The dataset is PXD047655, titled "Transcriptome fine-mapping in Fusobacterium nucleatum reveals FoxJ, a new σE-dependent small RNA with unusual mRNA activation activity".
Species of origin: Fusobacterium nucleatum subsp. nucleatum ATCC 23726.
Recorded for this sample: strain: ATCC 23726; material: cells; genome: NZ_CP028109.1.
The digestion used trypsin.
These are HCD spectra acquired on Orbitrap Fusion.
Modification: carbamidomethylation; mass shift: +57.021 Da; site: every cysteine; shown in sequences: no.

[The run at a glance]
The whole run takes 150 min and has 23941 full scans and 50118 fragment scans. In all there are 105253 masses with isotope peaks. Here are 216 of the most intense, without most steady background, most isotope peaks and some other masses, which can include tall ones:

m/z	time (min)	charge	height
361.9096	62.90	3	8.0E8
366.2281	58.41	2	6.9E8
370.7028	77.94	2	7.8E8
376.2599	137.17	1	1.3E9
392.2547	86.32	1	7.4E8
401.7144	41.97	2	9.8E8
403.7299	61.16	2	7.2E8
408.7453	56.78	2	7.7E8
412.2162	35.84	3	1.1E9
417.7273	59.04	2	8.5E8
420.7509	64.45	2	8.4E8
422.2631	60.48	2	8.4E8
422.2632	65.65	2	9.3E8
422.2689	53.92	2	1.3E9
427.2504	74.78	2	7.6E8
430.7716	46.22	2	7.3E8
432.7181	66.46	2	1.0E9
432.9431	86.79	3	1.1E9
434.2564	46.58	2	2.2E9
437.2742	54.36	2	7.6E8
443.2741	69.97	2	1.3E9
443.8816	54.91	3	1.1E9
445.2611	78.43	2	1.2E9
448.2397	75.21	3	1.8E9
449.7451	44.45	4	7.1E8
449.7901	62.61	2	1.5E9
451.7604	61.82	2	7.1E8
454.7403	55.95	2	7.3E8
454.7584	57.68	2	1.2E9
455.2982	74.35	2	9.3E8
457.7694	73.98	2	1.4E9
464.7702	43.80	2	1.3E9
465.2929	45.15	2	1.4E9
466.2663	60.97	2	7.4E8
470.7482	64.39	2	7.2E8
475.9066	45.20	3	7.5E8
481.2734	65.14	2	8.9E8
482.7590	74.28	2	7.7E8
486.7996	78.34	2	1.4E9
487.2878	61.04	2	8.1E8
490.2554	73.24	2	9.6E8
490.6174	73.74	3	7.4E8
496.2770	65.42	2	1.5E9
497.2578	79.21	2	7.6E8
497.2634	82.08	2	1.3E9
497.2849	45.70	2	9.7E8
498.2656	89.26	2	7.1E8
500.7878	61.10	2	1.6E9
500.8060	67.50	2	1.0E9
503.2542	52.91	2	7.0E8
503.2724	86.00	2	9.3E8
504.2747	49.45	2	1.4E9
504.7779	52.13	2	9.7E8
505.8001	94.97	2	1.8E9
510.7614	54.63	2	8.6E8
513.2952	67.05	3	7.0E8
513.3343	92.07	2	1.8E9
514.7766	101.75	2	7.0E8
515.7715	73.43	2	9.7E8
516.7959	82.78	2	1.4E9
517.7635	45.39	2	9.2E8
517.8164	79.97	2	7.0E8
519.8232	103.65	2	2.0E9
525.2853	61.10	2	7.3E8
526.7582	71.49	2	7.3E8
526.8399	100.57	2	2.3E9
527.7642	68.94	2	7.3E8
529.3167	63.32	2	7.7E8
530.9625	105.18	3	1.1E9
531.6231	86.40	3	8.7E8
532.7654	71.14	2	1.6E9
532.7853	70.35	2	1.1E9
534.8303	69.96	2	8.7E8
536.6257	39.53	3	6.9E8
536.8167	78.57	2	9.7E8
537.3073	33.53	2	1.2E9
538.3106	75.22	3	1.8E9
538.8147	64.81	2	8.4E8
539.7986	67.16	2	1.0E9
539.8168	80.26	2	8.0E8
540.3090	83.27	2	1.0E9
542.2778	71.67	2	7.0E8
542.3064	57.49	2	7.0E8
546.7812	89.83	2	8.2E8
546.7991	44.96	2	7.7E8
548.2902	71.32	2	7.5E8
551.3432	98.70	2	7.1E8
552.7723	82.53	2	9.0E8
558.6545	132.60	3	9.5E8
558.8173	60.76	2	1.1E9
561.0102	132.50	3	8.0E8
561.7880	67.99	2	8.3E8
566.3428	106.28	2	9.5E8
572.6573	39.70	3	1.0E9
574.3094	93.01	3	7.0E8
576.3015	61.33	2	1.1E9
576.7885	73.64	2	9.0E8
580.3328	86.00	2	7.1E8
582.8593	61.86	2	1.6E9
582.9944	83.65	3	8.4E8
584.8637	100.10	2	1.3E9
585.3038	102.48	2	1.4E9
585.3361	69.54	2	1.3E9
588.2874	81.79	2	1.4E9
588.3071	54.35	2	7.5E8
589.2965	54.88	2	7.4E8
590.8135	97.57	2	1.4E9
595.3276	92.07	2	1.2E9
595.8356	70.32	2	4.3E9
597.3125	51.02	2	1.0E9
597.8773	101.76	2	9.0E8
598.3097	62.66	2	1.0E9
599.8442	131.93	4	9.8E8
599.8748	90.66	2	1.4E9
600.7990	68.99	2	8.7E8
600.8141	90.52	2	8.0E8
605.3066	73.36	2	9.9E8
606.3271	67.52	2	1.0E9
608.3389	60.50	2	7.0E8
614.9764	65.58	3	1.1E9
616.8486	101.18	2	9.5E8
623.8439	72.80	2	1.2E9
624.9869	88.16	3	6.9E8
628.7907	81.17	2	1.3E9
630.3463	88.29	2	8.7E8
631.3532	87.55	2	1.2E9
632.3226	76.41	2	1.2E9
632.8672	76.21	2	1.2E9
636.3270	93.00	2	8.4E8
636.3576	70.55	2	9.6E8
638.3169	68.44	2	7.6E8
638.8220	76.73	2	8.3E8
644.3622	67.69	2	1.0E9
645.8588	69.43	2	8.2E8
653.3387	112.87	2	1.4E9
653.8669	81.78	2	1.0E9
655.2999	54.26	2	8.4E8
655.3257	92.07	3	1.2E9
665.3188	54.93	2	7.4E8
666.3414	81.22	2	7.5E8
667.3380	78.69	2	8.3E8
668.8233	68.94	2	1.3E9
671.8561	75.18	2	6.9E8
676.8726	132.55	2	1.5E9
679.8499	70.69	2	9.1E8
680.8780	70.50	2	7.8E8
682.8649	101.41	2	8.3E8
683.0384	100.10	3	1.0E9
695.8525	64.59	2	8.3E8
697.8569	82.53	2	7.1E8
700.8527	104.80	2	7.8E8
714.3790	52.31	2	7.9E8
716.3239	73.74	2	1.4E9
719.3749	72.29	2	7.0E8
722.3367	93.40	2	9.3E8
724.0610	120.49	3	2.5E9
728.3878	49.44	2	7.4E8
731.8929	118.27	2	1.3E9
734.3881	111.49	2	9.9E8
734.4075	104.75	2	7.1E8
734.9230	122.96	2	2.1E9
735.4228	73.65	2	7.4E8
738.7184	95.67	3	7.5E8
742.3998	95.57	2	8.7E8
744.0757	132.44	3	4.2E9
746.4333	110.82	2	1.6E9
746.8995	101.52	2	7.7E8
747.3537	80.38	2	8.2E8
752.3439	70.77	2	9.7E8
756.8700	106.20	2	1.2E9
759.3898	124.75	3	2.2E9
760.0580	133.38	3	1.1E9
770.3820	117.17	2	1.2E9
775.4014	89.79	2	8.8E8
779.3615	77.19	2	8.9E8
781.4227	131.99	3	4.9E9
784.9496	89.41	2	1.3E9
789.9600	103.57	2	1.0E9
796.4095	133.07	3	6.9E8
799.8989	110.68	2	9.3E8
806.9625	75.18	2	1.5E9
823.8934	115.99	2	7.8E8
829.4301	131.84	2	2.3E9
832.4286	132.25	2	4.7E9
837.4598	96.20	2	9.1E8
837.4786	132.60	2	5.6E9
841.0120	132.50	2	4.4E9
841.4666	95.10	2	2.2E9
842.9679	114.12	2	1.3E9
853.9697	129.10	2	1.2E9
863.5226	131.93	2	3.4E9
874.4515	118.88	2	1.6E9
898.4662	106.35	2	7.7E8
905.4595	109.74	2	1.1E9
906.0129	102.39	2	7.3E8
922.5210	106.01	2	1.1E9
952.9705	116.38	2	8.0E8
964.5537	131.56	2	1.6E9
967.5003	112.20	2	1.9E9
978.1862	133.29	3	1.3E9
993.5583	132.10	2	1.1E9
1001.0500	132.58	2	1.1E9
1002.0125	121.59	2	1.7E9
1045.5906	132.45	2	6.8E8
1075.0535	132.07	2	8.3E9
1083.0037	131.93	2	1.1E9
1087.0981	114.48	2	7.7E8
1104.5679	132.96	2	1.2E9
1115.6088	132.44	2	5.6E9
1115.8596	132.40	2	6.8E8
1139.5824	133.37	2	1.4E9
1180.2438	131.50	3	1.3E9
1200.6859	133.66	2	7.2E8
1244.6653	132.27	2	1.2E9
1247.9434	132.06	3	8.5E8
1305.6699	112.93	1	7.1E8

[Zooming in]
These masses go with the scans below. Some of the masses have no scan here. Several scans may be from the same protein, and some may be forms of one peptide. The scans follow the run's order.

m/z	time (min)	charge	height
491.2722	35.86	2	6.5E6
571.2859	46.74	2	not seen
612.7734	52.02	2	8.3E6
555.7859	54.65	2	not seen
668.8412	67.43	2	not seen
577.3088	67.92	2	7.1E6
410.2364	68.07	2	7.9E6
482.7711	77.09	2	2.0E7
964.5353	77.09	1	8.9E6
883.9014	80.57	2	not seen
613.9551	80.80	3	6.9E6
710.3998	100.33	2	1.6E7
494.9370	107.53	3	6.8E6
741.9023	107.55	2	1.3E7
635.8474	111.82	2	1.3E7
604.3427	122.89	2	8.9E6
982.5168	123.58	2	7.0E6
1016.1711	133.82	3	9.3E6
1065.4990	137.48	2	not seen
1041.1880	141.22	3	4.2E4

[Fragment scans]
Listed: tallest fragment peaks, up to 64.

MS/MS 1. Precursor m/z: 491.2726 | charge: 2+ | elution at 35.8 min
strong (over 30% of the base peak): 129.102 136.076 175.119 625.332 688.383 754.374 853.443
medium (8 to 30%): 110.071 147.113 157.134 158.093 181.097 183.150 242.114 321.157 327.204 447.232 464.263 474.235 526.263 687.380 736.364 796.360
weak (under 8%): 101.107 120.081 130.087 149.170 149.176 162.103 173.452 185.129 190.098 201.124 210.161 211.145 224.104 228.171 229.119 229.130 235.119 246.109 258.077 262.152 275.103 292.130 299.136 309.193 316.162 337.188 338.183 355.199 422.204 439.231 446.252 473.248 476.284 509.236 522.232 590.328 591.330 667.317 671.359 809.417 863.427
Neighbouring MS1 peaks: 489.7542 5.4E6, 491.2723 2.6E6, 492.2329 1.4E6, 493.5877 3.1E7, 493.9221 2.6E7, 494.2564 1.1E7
Plausible peptides: {"KVEVSTYR": "99%"}
Assigned peaks:
  175.12 y1 +R
  338.18 y2 +Y
  439.23 y3 +T
  526.26 y4 +S
  625.33 y5 +V
  754.37 y6 +E
  853.44 y7 +V
  228.17 b2 +KV
  158.09 y1-NH3
  321.16 y2-NH3
  422.20 y3-NH3
  509.24 y4-NH3
  736.36 y6-H2O
  210.16 b2-H2O
  211.15 b2-NH3
  101.11 a1
  201.12 VE-CO internal
  229.12 VE internal
  136.08 Imm-Y

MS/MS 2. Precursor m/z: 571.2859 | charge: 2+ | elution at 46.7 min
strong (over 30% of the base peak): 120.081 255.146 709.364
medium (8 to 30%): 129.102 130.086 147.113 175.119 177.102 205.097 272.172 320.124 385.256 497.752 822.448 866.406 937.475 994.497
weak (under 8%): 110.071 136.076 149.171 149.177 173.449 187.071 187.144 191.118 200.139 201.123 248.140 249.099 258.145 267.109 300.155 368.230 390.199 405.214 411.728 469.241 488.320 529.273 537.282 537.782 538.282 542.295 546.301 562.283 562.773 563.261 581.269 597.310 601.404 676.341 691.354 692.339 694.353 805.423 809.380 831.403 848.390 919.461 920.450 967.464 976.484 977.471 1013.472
Plausible peptides: {"FGDIYRNEK": "99%"}
Assigned peaks:
  147.11 y1 +K
  390.20 y3 +NE
  546.30 y4 +R
  709.36 y5 +Y
  822.45 y6 +I
  411.73 y6²⁺
  937.48 y7 +D
  469.24 y7²⁺
  994.50 y8 +G
  497.75 y8²⁺
  205.10 b2 +FG
  320.12 b3 +D
  129.10 y1-H2O
  130.09 y1-NH3
  258.15 y2-H2O
  529.27 y4-NH3
  691.35 y5-H2O
  692.34 y5-NH3
  805.42 y6-NH3
  919.46 y7-H2O
  920.45 y7-NH3
  976.48 y8-H2O
  977.47 y8-NH3
  177.10 a2
  562.28 prec-H2O²⁺
  562.77 prec-NH3²⁺
  563.26 YRNE internal
  120.08 Imm-F
  136.08 Imm-Y

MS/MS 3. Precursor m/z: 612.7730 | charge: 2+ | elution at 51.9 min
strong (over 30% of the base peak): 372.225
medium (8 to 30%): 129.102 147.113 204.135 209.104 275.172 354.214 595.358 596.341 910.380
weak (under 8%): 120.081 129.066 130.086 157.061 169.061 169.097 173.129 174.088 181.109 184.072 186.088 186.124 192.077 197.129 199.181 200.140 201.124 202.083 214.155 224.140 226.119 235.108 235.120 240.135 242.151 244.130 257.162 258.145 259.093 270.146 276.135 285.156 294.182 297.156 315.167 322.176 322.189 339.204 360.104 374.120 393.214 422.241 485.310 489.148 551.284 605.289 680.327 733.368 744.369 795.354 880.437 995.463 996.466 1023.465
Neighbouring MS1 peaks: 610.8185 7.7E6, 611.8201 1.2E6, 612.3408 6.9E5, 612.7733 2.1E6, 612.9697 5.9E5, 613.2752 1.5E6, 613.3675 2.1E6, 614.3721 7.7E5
Plausible peptides: {"NSLDDEEFQK": "99%"}
Assigned peaks:
  147.11 y1 +K
  275.17 y2 +Q
  422.24 y3 +F
  551.28 y4 +E
  680.33 y5 +E
  795.35 y6 +D
  910.38 y7 +D
  1023.47 y8 +L
  202.08 b2 +NS
  315.17 b3 +L
  129.10 y1-H2O
  130.09 y1-NH3
  257.16 y2-H2O
  258.15 y2-NH3
  184.07 b2-H2O
  297.16 b3-H2O
  174.09 a2
  360.10 DDE internal
  374.12 DEE internal
  489.15 DDEE internal
  120.08 Imm-F

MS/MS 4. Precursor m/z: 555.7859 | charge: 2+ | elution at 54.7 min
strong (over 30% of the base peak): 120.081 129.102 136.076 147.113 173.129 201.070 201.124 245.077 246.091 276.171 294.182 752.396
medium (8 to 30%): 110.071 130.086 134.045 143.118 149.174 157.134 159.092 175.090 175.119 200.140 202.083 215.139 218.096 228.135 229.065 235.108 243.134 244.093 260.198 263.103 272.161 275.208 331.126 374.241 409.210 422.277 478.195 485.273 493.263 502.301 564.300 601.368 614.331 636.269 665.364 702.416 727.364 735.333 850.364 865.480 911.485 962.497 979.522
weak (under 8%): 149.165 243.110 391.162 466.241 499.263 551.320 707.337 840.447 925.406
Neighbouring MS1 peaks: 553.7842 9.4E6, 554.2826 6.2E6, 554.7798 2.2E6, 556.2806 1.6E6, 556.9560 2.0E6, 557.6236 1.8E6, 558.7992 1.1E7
Plausible peptides: {"MNLSNEFKK": "99%"}
Assigned peaks:
  147.11 y1 +K
  275.21 y2 +K
  422.28 y3 +F
  551.32 y4 +E
  665.36 y5 +N
  752.40 y6 +S
  865.48 y7 +L
  979.52 y8 +N
  246.09 b2 +MN
  129.10 y1-H2O
  130.09 y1-NH3
  962.50 y8-NH3
  229.07 b2-NH3
  218.10 a2
  331.13 SNE internal
  391.16 NEF internal
  478.20 SNEF internal
  120.08 Imm-F

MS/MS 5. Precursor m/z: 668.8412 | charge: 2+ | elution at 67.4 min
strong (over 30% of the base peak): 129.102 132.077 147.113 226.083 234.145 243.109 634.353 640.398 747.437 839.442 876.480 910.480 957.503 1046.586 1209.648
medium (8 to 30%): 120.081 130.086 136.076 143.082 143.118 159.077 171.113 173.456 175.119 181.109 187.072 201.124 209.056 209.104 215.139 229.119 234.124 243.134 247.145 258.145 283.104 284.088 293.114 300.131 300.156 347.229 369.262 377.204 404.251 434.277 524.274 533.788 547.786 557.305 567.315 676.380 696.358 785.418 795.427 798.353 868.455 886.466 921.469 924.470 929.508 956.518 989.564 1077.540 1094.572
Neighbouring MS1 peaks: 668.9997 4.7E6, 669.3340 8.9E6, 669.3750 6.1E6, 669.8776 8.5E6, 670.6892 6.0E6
Plausible peptides: {"NQGLEVEYGISK": "99%"}
Assigned peaks:
  147.11 y1 +K
  234.15 y2 +S
  347.23 y3 +I
  404.25 y4 +G
  567.32 y5 +Y
  696.36 y6 +E
  795.43 y7 +V
  924.47 y8 +E
  1094.57 y10 +GL
  547.79 y10²⁺
  243.11 b2 +NQ
  300.13 b3 +G
  129.10 y1-H2O
  130.09 y1-NH3
  1077.54 y10-NH3
  226.08 b2-NH3
  283.10 b3-NH3
  258.15 GIS internal
  300.16 GLE internal
  136.08 Imm-Y
Likely interfering peptide: KYGIELSSATIR, charge 2, m/z 669.38; its peaks: y1 175.12, y6 634.35, y7 747.44, y8 876.48, y9 989.56, y10 1046.59, y11 1209.65

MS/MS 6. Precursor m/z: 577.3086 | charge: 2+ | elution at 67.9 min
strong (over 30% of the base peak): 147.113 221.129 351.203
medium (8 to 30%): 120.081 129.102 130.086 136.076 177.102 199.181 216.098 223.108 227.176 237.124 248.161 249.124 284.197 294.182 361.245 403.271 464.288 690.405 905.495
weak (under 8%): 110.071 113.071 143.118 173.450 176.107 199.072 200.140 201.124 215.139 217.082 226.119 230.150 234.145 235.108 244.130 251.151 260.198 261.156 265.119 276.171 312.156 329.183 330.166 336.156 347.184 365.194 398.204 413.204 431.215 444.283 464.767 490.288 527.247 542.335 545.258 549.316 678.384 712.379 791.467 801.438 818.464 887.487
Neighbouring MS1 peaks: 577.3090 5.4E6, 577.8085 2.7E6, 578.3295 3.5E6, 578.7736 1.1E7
Plausible peptides: {"TFSQISEITK": "99%"}
Assigned peaks:
  147.11 y1 +K
  248.16 y2 +T
  361.25 y3 +I
  490.29 y4 +E
  690.41 y6 +IS
  818.46 y7 +Q
  905.50 y8 +S
  249.12 b2 +TF
  336.16 b3 +S
  129.10 y1-H2O
  130.09 y1-NH3
  230.15 y2-H2O
  801.44 y7-NH3
  887.49 y8-H2O
  221.13 a2
  199.07 SE-H2O internal
  201.12 IS internal
  215.14 IT internal
  216.10 SQ internal
  217.08 SE internal
  235.11 FS internal
  312.16 ISE-H2O internal
  329.18 SQI internal
  330.17 ISE internal
  431.22 SEIT internal
  120.08 Imm-F

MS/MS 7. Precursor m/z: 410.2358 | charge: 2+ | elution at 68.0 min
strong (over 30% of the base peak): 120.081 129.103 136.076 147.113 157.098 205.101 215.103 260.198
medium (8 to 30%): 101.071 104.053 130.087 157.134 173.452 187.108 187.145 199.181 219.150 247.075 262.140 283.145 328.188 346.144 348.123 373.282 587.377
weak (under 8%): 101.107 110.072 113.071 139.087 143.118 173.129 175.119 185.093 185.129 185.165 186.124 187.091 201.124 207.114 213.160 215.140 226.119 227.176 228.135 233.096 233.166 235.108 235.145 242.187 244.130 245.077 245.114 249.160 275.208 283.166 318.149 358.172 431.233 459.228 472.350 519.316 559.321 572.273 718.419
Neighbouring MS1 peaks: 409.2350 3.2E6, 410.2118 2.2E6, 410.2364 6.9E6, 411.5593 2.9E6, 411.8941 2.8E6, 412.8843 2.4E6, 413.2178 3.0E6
Plausible peptides: {"TMDVLLK": "99%"}
Assigned peaks:
  147.11 y1 +K
  260.20 y2 +L
  373.28 y3 +L
  472.35 y4 +V
  587.38 y5 +D
  718.42 y6 +M
  233.10 b2 +TM
  348.12 b3 +D
  129.10 y1-H2O
  130.09 y1-NH3
  242.19 y2-H2O
  205.10 a2
  328.19 DVL internal
  346.14 MDV internal
  459.23 MDVL internal
  101.11 Imm-K
  104.05 Imm-M

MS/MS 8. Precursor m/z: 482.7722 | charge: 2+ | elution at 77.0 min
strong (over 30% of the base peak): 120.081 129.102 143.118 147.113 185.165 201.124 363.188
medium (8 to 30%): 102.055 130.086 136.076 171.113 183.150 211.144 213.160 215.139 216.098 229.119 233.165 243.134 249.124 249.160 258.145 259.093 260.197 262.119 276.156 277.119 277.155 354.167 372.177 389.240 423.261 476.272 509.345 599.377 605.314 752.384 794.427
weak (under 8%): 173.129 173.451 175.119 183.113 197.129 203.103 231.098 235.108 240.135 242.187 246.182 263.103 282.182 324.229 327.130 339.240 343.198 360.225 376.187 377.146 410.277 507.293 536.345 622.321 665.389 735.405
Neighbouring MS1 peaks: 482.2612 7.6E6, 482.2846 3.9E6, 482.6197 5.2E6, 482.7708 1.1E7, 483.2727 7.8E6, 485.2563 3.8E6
Plausible peptides: {"LVFEISEK": "95%"}
Assigned peaks:
  147.11 y1 +K
  276.16 y2 +E
  363.19 y3 +S
  476.27 y4 +I
  605.31 y5 +E
  752.38 y6 +F
  213.16 b2 +LV
  360.23 b3 +F
  129.10 y1-H2O
  130.09 y1-NH3
  258.15 y2-H2O
  185.17 a2
  376.19 VFE internal
  102.06 Imm-E
  120.08 Imm-F

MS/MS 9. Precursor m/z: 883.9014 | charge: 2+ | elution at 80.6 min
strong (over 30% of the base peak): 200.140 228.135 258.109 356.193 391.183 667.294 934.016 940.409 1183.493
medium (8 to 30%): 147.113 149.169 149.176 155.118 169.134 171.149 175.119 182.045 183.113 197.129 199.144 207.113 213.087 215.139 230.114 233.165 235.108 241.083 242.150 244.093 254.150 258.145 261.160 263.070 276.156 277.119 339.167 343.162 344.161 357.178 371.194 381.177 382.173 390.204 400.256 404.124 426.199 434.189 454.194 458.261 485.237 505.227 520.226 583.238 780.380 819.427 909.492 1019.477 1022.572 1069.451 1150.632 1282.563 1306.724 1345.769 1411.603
Plausible peptides: {"NLQEVNECIFEDEK": "99%"}
Assigned peaks:
  147.11 y1 +K
  276.16 y2 +E
  391.18 y3 +D
  520.23 y4 +E
  667.29 y5 +F
  780.38 y6 +I
  940.41 y7 +C
  1069.45 y8 +E
  1183.49 y9 +N
  1282.56 y10 +V
  1411.60 y11 +E
  228.14 b2 +NL
  356.19 b3 +Q
  485.24 b4 +E
  258.15 y2-H2O
  339.17 b3-NH3
  200.14 a2
  230.11 QE-CO internal
  233.17 IF-CO internal
  242.15 LQ internal
  244.09 NE internal
  258.11 QE internal
  261.16 IF internal
  277.12 FE internal
  343.16 EVN internal
  357.18 QEV internal
  371.19 LQE internal
  390.20 IFE internal
  404.12 NEC internal
  505.23 IFED internal

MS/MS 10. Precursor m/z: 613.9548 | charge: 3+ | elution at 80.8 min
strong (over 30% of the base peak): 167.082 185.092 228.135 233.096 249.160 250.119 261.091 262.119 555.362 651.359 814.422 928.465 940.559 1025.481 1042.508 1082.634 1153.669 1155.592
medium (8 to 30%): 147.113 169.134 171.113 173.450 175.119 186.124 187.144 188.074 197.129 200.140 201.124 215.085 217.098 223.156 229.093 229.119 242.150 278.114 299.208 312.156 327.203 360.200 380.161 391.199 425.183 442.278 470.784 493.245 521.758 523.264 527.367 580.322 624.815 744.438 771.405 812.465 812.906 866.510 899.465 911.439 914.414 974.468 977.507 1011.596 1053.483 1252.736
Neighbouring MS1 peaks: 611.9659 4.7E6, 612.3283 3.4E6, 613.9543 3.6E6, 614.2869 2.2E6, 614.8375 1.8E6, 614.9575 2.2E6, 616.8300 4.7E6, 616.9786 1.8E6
Plausible peptides: {"EMFNYINNYANYRK": "99%"}
Assigned peaks:
  147.11 y1 +K
  580.32 y4 +NYR
  651.36 y5 +A
  814.42 y6 +Y
  928.47 y7 +N
  1042.51 y8 +N
  521.76 y8²⁺
  1155.59 y9 +I
  261.09 b2 +EM
  911.44 y7-NH3
  1025.48 y8-NH3
  233.10 a2
  380.16 a3
  391.20 NYI internal
  425.18 FNY internal

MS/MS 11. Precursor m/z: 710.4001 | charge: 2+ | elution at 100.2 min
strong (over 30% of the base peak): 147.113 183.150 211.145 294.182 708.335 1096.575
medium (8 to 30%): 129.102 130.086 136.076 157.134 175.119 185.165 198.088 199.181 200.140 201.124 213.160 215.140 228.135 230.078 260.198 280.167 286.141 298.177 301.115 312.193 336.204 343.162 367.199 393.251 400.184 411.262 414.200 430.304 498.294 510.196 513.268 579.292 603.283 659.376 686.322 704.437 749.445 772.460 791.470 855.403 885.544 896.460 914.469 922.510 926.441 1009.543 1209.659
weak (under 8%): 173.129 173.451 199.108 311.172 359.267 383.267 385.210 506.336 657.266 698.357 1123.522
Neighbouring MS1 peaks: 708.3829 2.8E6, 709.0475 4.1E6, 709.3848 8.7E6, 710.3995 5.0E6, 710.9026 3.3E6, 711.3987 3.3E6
Plausible peptides: {"IPLSSMSPTIVFK": "99%"}
Assigned peaks:
  147.11 y1 +K
  294.18 y2 +F
  393.25 y3 +V
  506.34 y4 +I
  704.44 y6 +PT
  791.47 y7 +S
  922.51 y8 +M
  1009.54 y9 +S
  1096.58 y10 +S
  1209.66 y11 +L
  211.15 b2 +IP
  411.26 b4 +LS
  498.29 b5 +S
  914.47 b9
  129.10 y1-H2O
  130.09 y1-NH3
  698.36 b7-H2O
  896.46 b9-H2O
  183.15 a2
  383.27 a4
  173.13 LS-CO internal
  185.17 IV-CO internal
  199.11 PT internal
  201.12 LS internal
  213.16 IV internal
  215.14 TI internal
  280.17 PLS-H2O internal
  286.14 SPT internal
  298.18 PLS internal
  312.19 PTI internal
  385.21 PLSS internal
  603.28 PLSSMS internal

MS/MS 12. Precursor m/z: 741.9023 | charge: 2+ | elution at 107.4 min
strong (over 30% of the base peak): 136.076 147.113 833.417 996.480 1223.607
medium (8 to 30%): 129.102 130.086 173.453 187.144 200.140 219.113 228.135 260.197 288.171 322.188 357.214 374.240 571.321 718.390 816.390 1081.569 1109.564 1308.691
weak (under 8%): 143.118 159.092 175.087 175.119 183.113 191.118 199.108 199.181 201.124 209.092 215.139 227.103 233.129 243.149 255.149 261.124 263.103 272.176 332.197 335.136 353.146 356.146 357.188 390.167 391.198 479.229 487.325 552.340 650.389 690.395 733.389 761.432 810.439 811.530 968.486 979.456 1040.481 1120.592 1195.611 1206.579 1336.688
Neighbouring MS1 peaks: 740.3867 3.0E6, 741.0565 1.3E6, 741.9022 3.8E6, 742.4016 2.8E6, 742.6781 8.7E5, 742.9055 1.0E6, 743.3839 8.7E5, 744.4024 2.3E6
Plausible peptides: {"RAETLFDYLNLK": "99%"}
Assigned peaks:
  147.11 y1 +K
  260.20 y2 +L
  374.24 y3 +N
  487.33 y4 +L
  650.39 y5 +Y
  357.19 b3 +RAE
  571.32 b5 +TL
  718.39 b6 +F
  833.42 b7 +D
  996.48 b8 +Y
  1109.56 b9 +L
  1223.61 b10 +N
  1336.69 b11 +L
  129.10 y1-H2O
  130.09 y1-NH3
  357.21 y3-NH3
  1308.69 y11-H2O
  816.39 b7-NH3
  979.46 b8-NH3
  1206.58 b10-NH3
  690.40 a6
  968.49 a8
  1081.57 a9
  1195.61 a10
  733.39 prec-NH3²⁺
  187.14 TL-CO internal
  200.14 LN-CO internal
  215.14 TL internal
  228.14 LN internal
  263.10 FD internal
  391.20 YLN internal
  136.08 Imm-Y

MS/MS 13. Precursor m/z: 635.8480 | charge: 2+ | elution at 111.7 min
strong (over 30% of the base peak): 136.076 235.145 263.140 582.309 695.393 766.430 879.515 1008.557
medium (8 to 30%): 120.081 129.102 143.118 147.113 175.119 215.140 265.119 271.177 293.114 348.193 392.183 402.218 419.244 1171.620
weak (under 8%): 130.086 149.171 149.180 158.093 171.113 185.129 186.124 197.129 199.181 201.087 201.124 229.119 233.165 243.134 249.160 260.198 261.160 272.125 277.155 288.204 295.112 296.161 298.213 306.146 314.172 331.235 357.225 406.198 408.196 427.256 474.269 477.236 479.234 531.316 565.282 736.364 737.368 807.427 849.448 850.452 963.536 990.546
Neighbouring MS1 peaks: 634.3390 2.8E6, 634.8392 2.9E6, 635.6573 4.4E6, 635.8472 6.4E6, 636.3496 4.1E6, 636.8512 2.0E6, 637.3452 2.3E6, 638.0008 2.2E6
Plausible peptides: {"VYEIALYMLR": "99%"}
Assigned peaks:
  175.12 y1 +R
  288.20 y2 +L
  419.24 y3 +M
  582.31 y4 +Y
  695.39 y5 +L
  766.43 y6 +A
  879.52 y7 +I
  1008.56 y8 +E
  1171.62 y9 +Y
  263.14 b2 +VY
  392.18 b3 +E
  158.09 y1-NH3
  271.18 y2-NH3
  402.22 y3-NH3
  565.28 y4-NH3
  990.55 y8-H2O
  235.15 a2
  185.13 IA internal
  215.14 EI-CO internal
  243.13 EI internal
  249.16 LY-CO internal
  265.12 YE-CO internal
  277.16 LY internal
  293.11 YE internal
  295.11 YM internal
  296.16 EIA-H2O internal
  298.21 IAL internal
  314.17 EIA internal
  348.19 ALY internal
  406.20 YEI internal
  408.20 LYM internal
  427.26 EIAL internal
  477.24 YEIA internal
  479.23 ALYM internal
  136.08 Imm-Y

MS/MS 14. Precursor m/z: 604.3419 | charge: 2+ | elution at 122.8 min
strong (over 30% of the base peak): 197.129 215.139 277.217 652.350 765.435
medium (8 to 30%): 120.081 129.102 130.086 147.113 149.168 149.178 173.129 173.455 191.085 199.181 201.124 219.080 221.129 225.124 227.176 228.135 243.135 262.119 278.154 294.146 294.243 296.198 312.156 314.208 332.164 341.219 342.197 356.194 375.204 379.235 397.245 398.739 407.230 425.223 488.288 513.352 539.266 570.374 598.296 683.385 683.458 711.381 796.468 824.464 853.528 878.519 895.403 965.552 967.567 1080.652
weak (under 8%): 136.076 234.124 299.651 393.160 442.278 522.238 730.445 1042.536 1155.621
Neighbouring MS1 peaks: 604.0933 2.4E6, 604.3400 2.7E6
Plausible peptides: {"ELSLILNFMK": "99%"}
Assigned peaks:
  147.11 y1 +K
  278.15 y2 +M
  425.22 y3 +F
  539.27 y4 +N
  652.35 y5 +L
  765.44 y6 +I
  878.52 y7 +L
  965.55 y8 +S
  243.14 b2 +EL
  129.10 y1-H2O
  130.09 y1-NH3
  522.24 y4-NH3
  225.12 b2-H2O
  312.16 b3-H2O
  215.14 a2
  296.20 LSL-H2O internal
  314.21 LSL internal
  341.22 ILN internal
  375.20 LNF internal
  393.16 NFM internal
  488.29 ILNF internal
  120.08 Imm-F

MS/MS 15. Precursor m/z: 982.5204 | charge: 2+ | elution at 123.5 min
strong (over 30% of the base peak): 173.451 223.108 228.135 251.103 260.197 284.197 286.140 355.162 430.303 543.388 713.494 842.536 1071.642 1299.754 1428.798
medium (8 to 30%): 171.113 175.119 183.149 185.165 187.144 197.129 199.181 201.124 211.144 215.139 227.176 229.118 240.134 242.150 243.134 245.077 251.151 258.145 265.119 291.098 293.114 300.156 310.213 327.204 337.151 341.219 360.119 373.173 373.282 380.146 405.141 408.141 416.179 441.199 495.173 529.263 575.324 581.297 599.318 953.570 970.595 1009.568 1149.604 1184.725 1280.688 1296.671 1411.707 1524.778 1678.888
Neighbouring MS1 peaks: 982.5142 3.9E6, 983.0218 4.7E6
Plausible peptides: {"DGISYEDLTQEGIIGLIK": "99%"}
Assigned peaks:
  260.20 y2 +IK
  373.28 y3 +L
  430.30 y4 +G
  543.39 y5 +I
  713.49 y7 +GI
  842.54 y8 +E
  970.60 y9 +Q
  1071.64 y10 +T
  1184.73 y11 +L
  1299.75 y12 +D
  1428.80 y13 +E
  1678.89 y15 +SY
  286.14 b3 +DGI
  373.17 b4 +S
  953.57 y9-NH3
  355.16 b4-H2O
  258.15 a3
  171.11 GI internal
  187.14 LT-CO internal
  197.13 LT-H2O internal
  199.18 II-CO internal
  201.12 IS internal
  215.14 LT internal
  223.11 SY-CO internal
  227.18 II internal
  229.12 DL internal
  245.08 ED internal
  251.10 SY internal
  265.12 YE-CO internal
  284.20 GII internal
  293.11 YE internal
  300.16 EGI internal
  341.22 GIIG internal
  380.15 SYE internal
  408.14 YED internal
  416.18 TQEG internal
  495.17 SYED internal

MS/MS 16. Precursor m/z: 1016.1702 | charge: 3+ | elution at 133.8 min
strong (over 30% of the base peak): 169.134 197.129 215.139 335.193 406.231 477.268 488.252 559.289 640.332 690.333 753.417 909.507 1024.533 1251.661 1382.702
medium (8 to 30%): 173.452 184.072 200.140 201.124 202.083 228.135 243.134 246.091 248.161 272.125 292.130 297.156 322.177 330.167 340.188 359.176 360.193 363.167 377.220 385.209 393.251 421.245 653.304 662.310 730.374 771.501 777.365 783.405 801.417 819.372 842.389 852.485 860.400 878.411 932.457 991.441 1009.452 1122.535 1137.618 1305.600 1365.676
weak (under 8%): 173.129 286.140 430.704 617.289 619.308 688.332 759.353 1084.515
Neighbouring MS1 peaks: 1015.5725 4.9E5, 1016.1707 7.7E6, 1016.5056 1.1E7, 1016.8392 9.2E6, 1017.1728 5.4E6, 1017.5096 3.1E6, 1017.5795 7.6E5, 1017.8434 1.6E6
Plausible peptides: {"EIPVYQAMSTMLNSVMNIDGVLYAASTK": "99%"}
Assigned peaks:
  248.16 y2 +TK
  335.19 y3 +S
  406.23 y4 +A
  477.27 y5 +A
  640.33 y6 +Y
  753.42 y7 +L
  852.49 y8 +V
  909.51 y9 +G
  1024.53 y10 +D
  1137.62 y11 +I
  1251.66 y12 +N
  1382.70 y13 +M
  243.13 b2 +EI
  340.19 b3 +P
  730.37 b6 +VYQ
  801.42 b7 +A
  932.46 b8 +M
  1365.68 y13-NH3
  322.18 b3-H2O
  421.25 b4-H2O
  783.41 b7-H2O
  215.14 a2
  169.13 PV-CO internal
  184.07 NS-H2O internal
  197.13 PV internal
  200.14 LN-CO internal
  202.08 NS internal
  228.14 LN internal
  246.09 MN internal
  272.13 DGV internal
  286.14 IDG internal
  292.13 YQ internal
  359.18 MLN internal
  360.19 PVY internal
  363.17 YQA internal
  385.21 IDGV internal
  488.25 PVYQ internal
  559.29 PVYQA internal
  690.33 PVYQAM internal

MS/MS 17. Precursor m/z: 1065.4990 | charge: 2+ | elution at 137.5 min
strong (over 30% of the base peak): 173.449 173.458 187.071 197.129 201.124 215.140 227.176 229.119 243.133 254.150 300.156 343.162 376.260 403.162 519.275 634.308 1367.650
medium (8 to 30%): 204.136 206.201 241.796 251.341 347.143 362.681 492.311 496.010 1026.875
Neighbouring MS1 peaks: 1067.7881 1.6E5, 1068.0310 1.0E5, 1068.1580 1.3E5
Plausible peptides: unknown

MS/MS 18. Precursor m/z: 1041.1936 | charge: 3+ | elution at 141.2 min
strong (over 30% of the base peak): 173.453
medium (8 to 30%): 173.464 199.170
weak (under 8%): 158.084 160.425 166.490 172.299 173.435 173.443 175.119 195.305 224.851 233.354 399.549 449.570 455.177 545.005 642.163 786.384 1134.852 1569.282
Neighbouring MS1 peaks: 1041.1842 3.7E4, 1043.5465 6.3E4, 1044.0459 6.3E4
Plausible peptides: unknown

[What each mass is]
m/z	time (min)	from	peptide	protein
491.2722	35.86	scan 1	KVEVSTYR	ggt
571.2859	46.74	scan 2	FGDIYRNEK	ggt
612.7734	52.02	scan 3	NSLDDEEFQK	Sigma-70 region 2 (D5RBS3)
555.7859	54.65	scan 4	MNLSNEFKK	ggt
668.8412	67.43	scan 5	NQGLEVEYGISK	ggt
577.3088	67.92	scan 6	TFSQISEITK	Sigma-70 region 2 (D5RBS3)
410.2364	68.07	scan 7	TMDVLLK	ggt
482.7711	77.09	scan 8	LVFEISEK	Sigma-70 region 2 (D5RBS3)
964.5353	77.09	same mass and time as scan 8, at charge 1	LVFEISEK	Sigma-70 region 2 (D5RBS3)
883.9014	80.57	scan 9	NLQEVNECIFEDEK	Uncharacterized protein (D5RAP0)
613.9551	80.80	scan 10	EMFNYINNYANYRK	Sigma-70 region 2 (D5RBS3)
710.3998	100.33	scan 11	IPLSSMSPTIVFK	ggt
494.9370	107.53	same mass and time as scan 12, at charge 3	RAETLFDYLNLK	Sigma-70 region 2 (D5RBS3)
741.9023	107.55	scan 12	RAETLFDYLNLK	Sigma-70 region 2 (D5RBS3)
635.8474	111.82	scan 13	VYEIALYMLR	Sigma-70 region 2 (D5RBS3)
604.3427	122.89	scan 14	ELSLILNFMK	Uncharacterized protein (D5RAP0)
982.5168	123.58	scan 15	DGISYEDLTQEGIIGLIK	Sigma-70 region 2 (D5RBS3)
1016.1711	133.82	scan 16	EIPVYQAMSTMLNSVMNIDGVLYAASTK	ggt
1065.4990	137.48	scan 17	unknown	-
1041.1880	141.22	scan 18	unknown	-

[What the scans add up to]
- Scans 1, 2, 4, 5, 7, 11 and 16: 7 peptides of Glutathione hydrolase proenzyme (ggt, D5REB7). These scans cover residues 128-134, 175-183, 195-203, 253-260, 433-445, 494-505 and 520-547 of its 570 residues.
- Scans 3, 6, 8, 10, 12, 13 and 15: 7 peptides of Sigma-70 region 2 (HMPREF0397_0658, D5RBS3). These scans cover residues 13-30, 91-118, 140-153, 204-215 and 239-248 of its 274 residues.
- Scans 9 and 14: 2 peptides of Uncharacterized protein (HMPREF0397_0275, D5RAP0). These scans cover residues 343-352 and 380-393 of its 414 residues.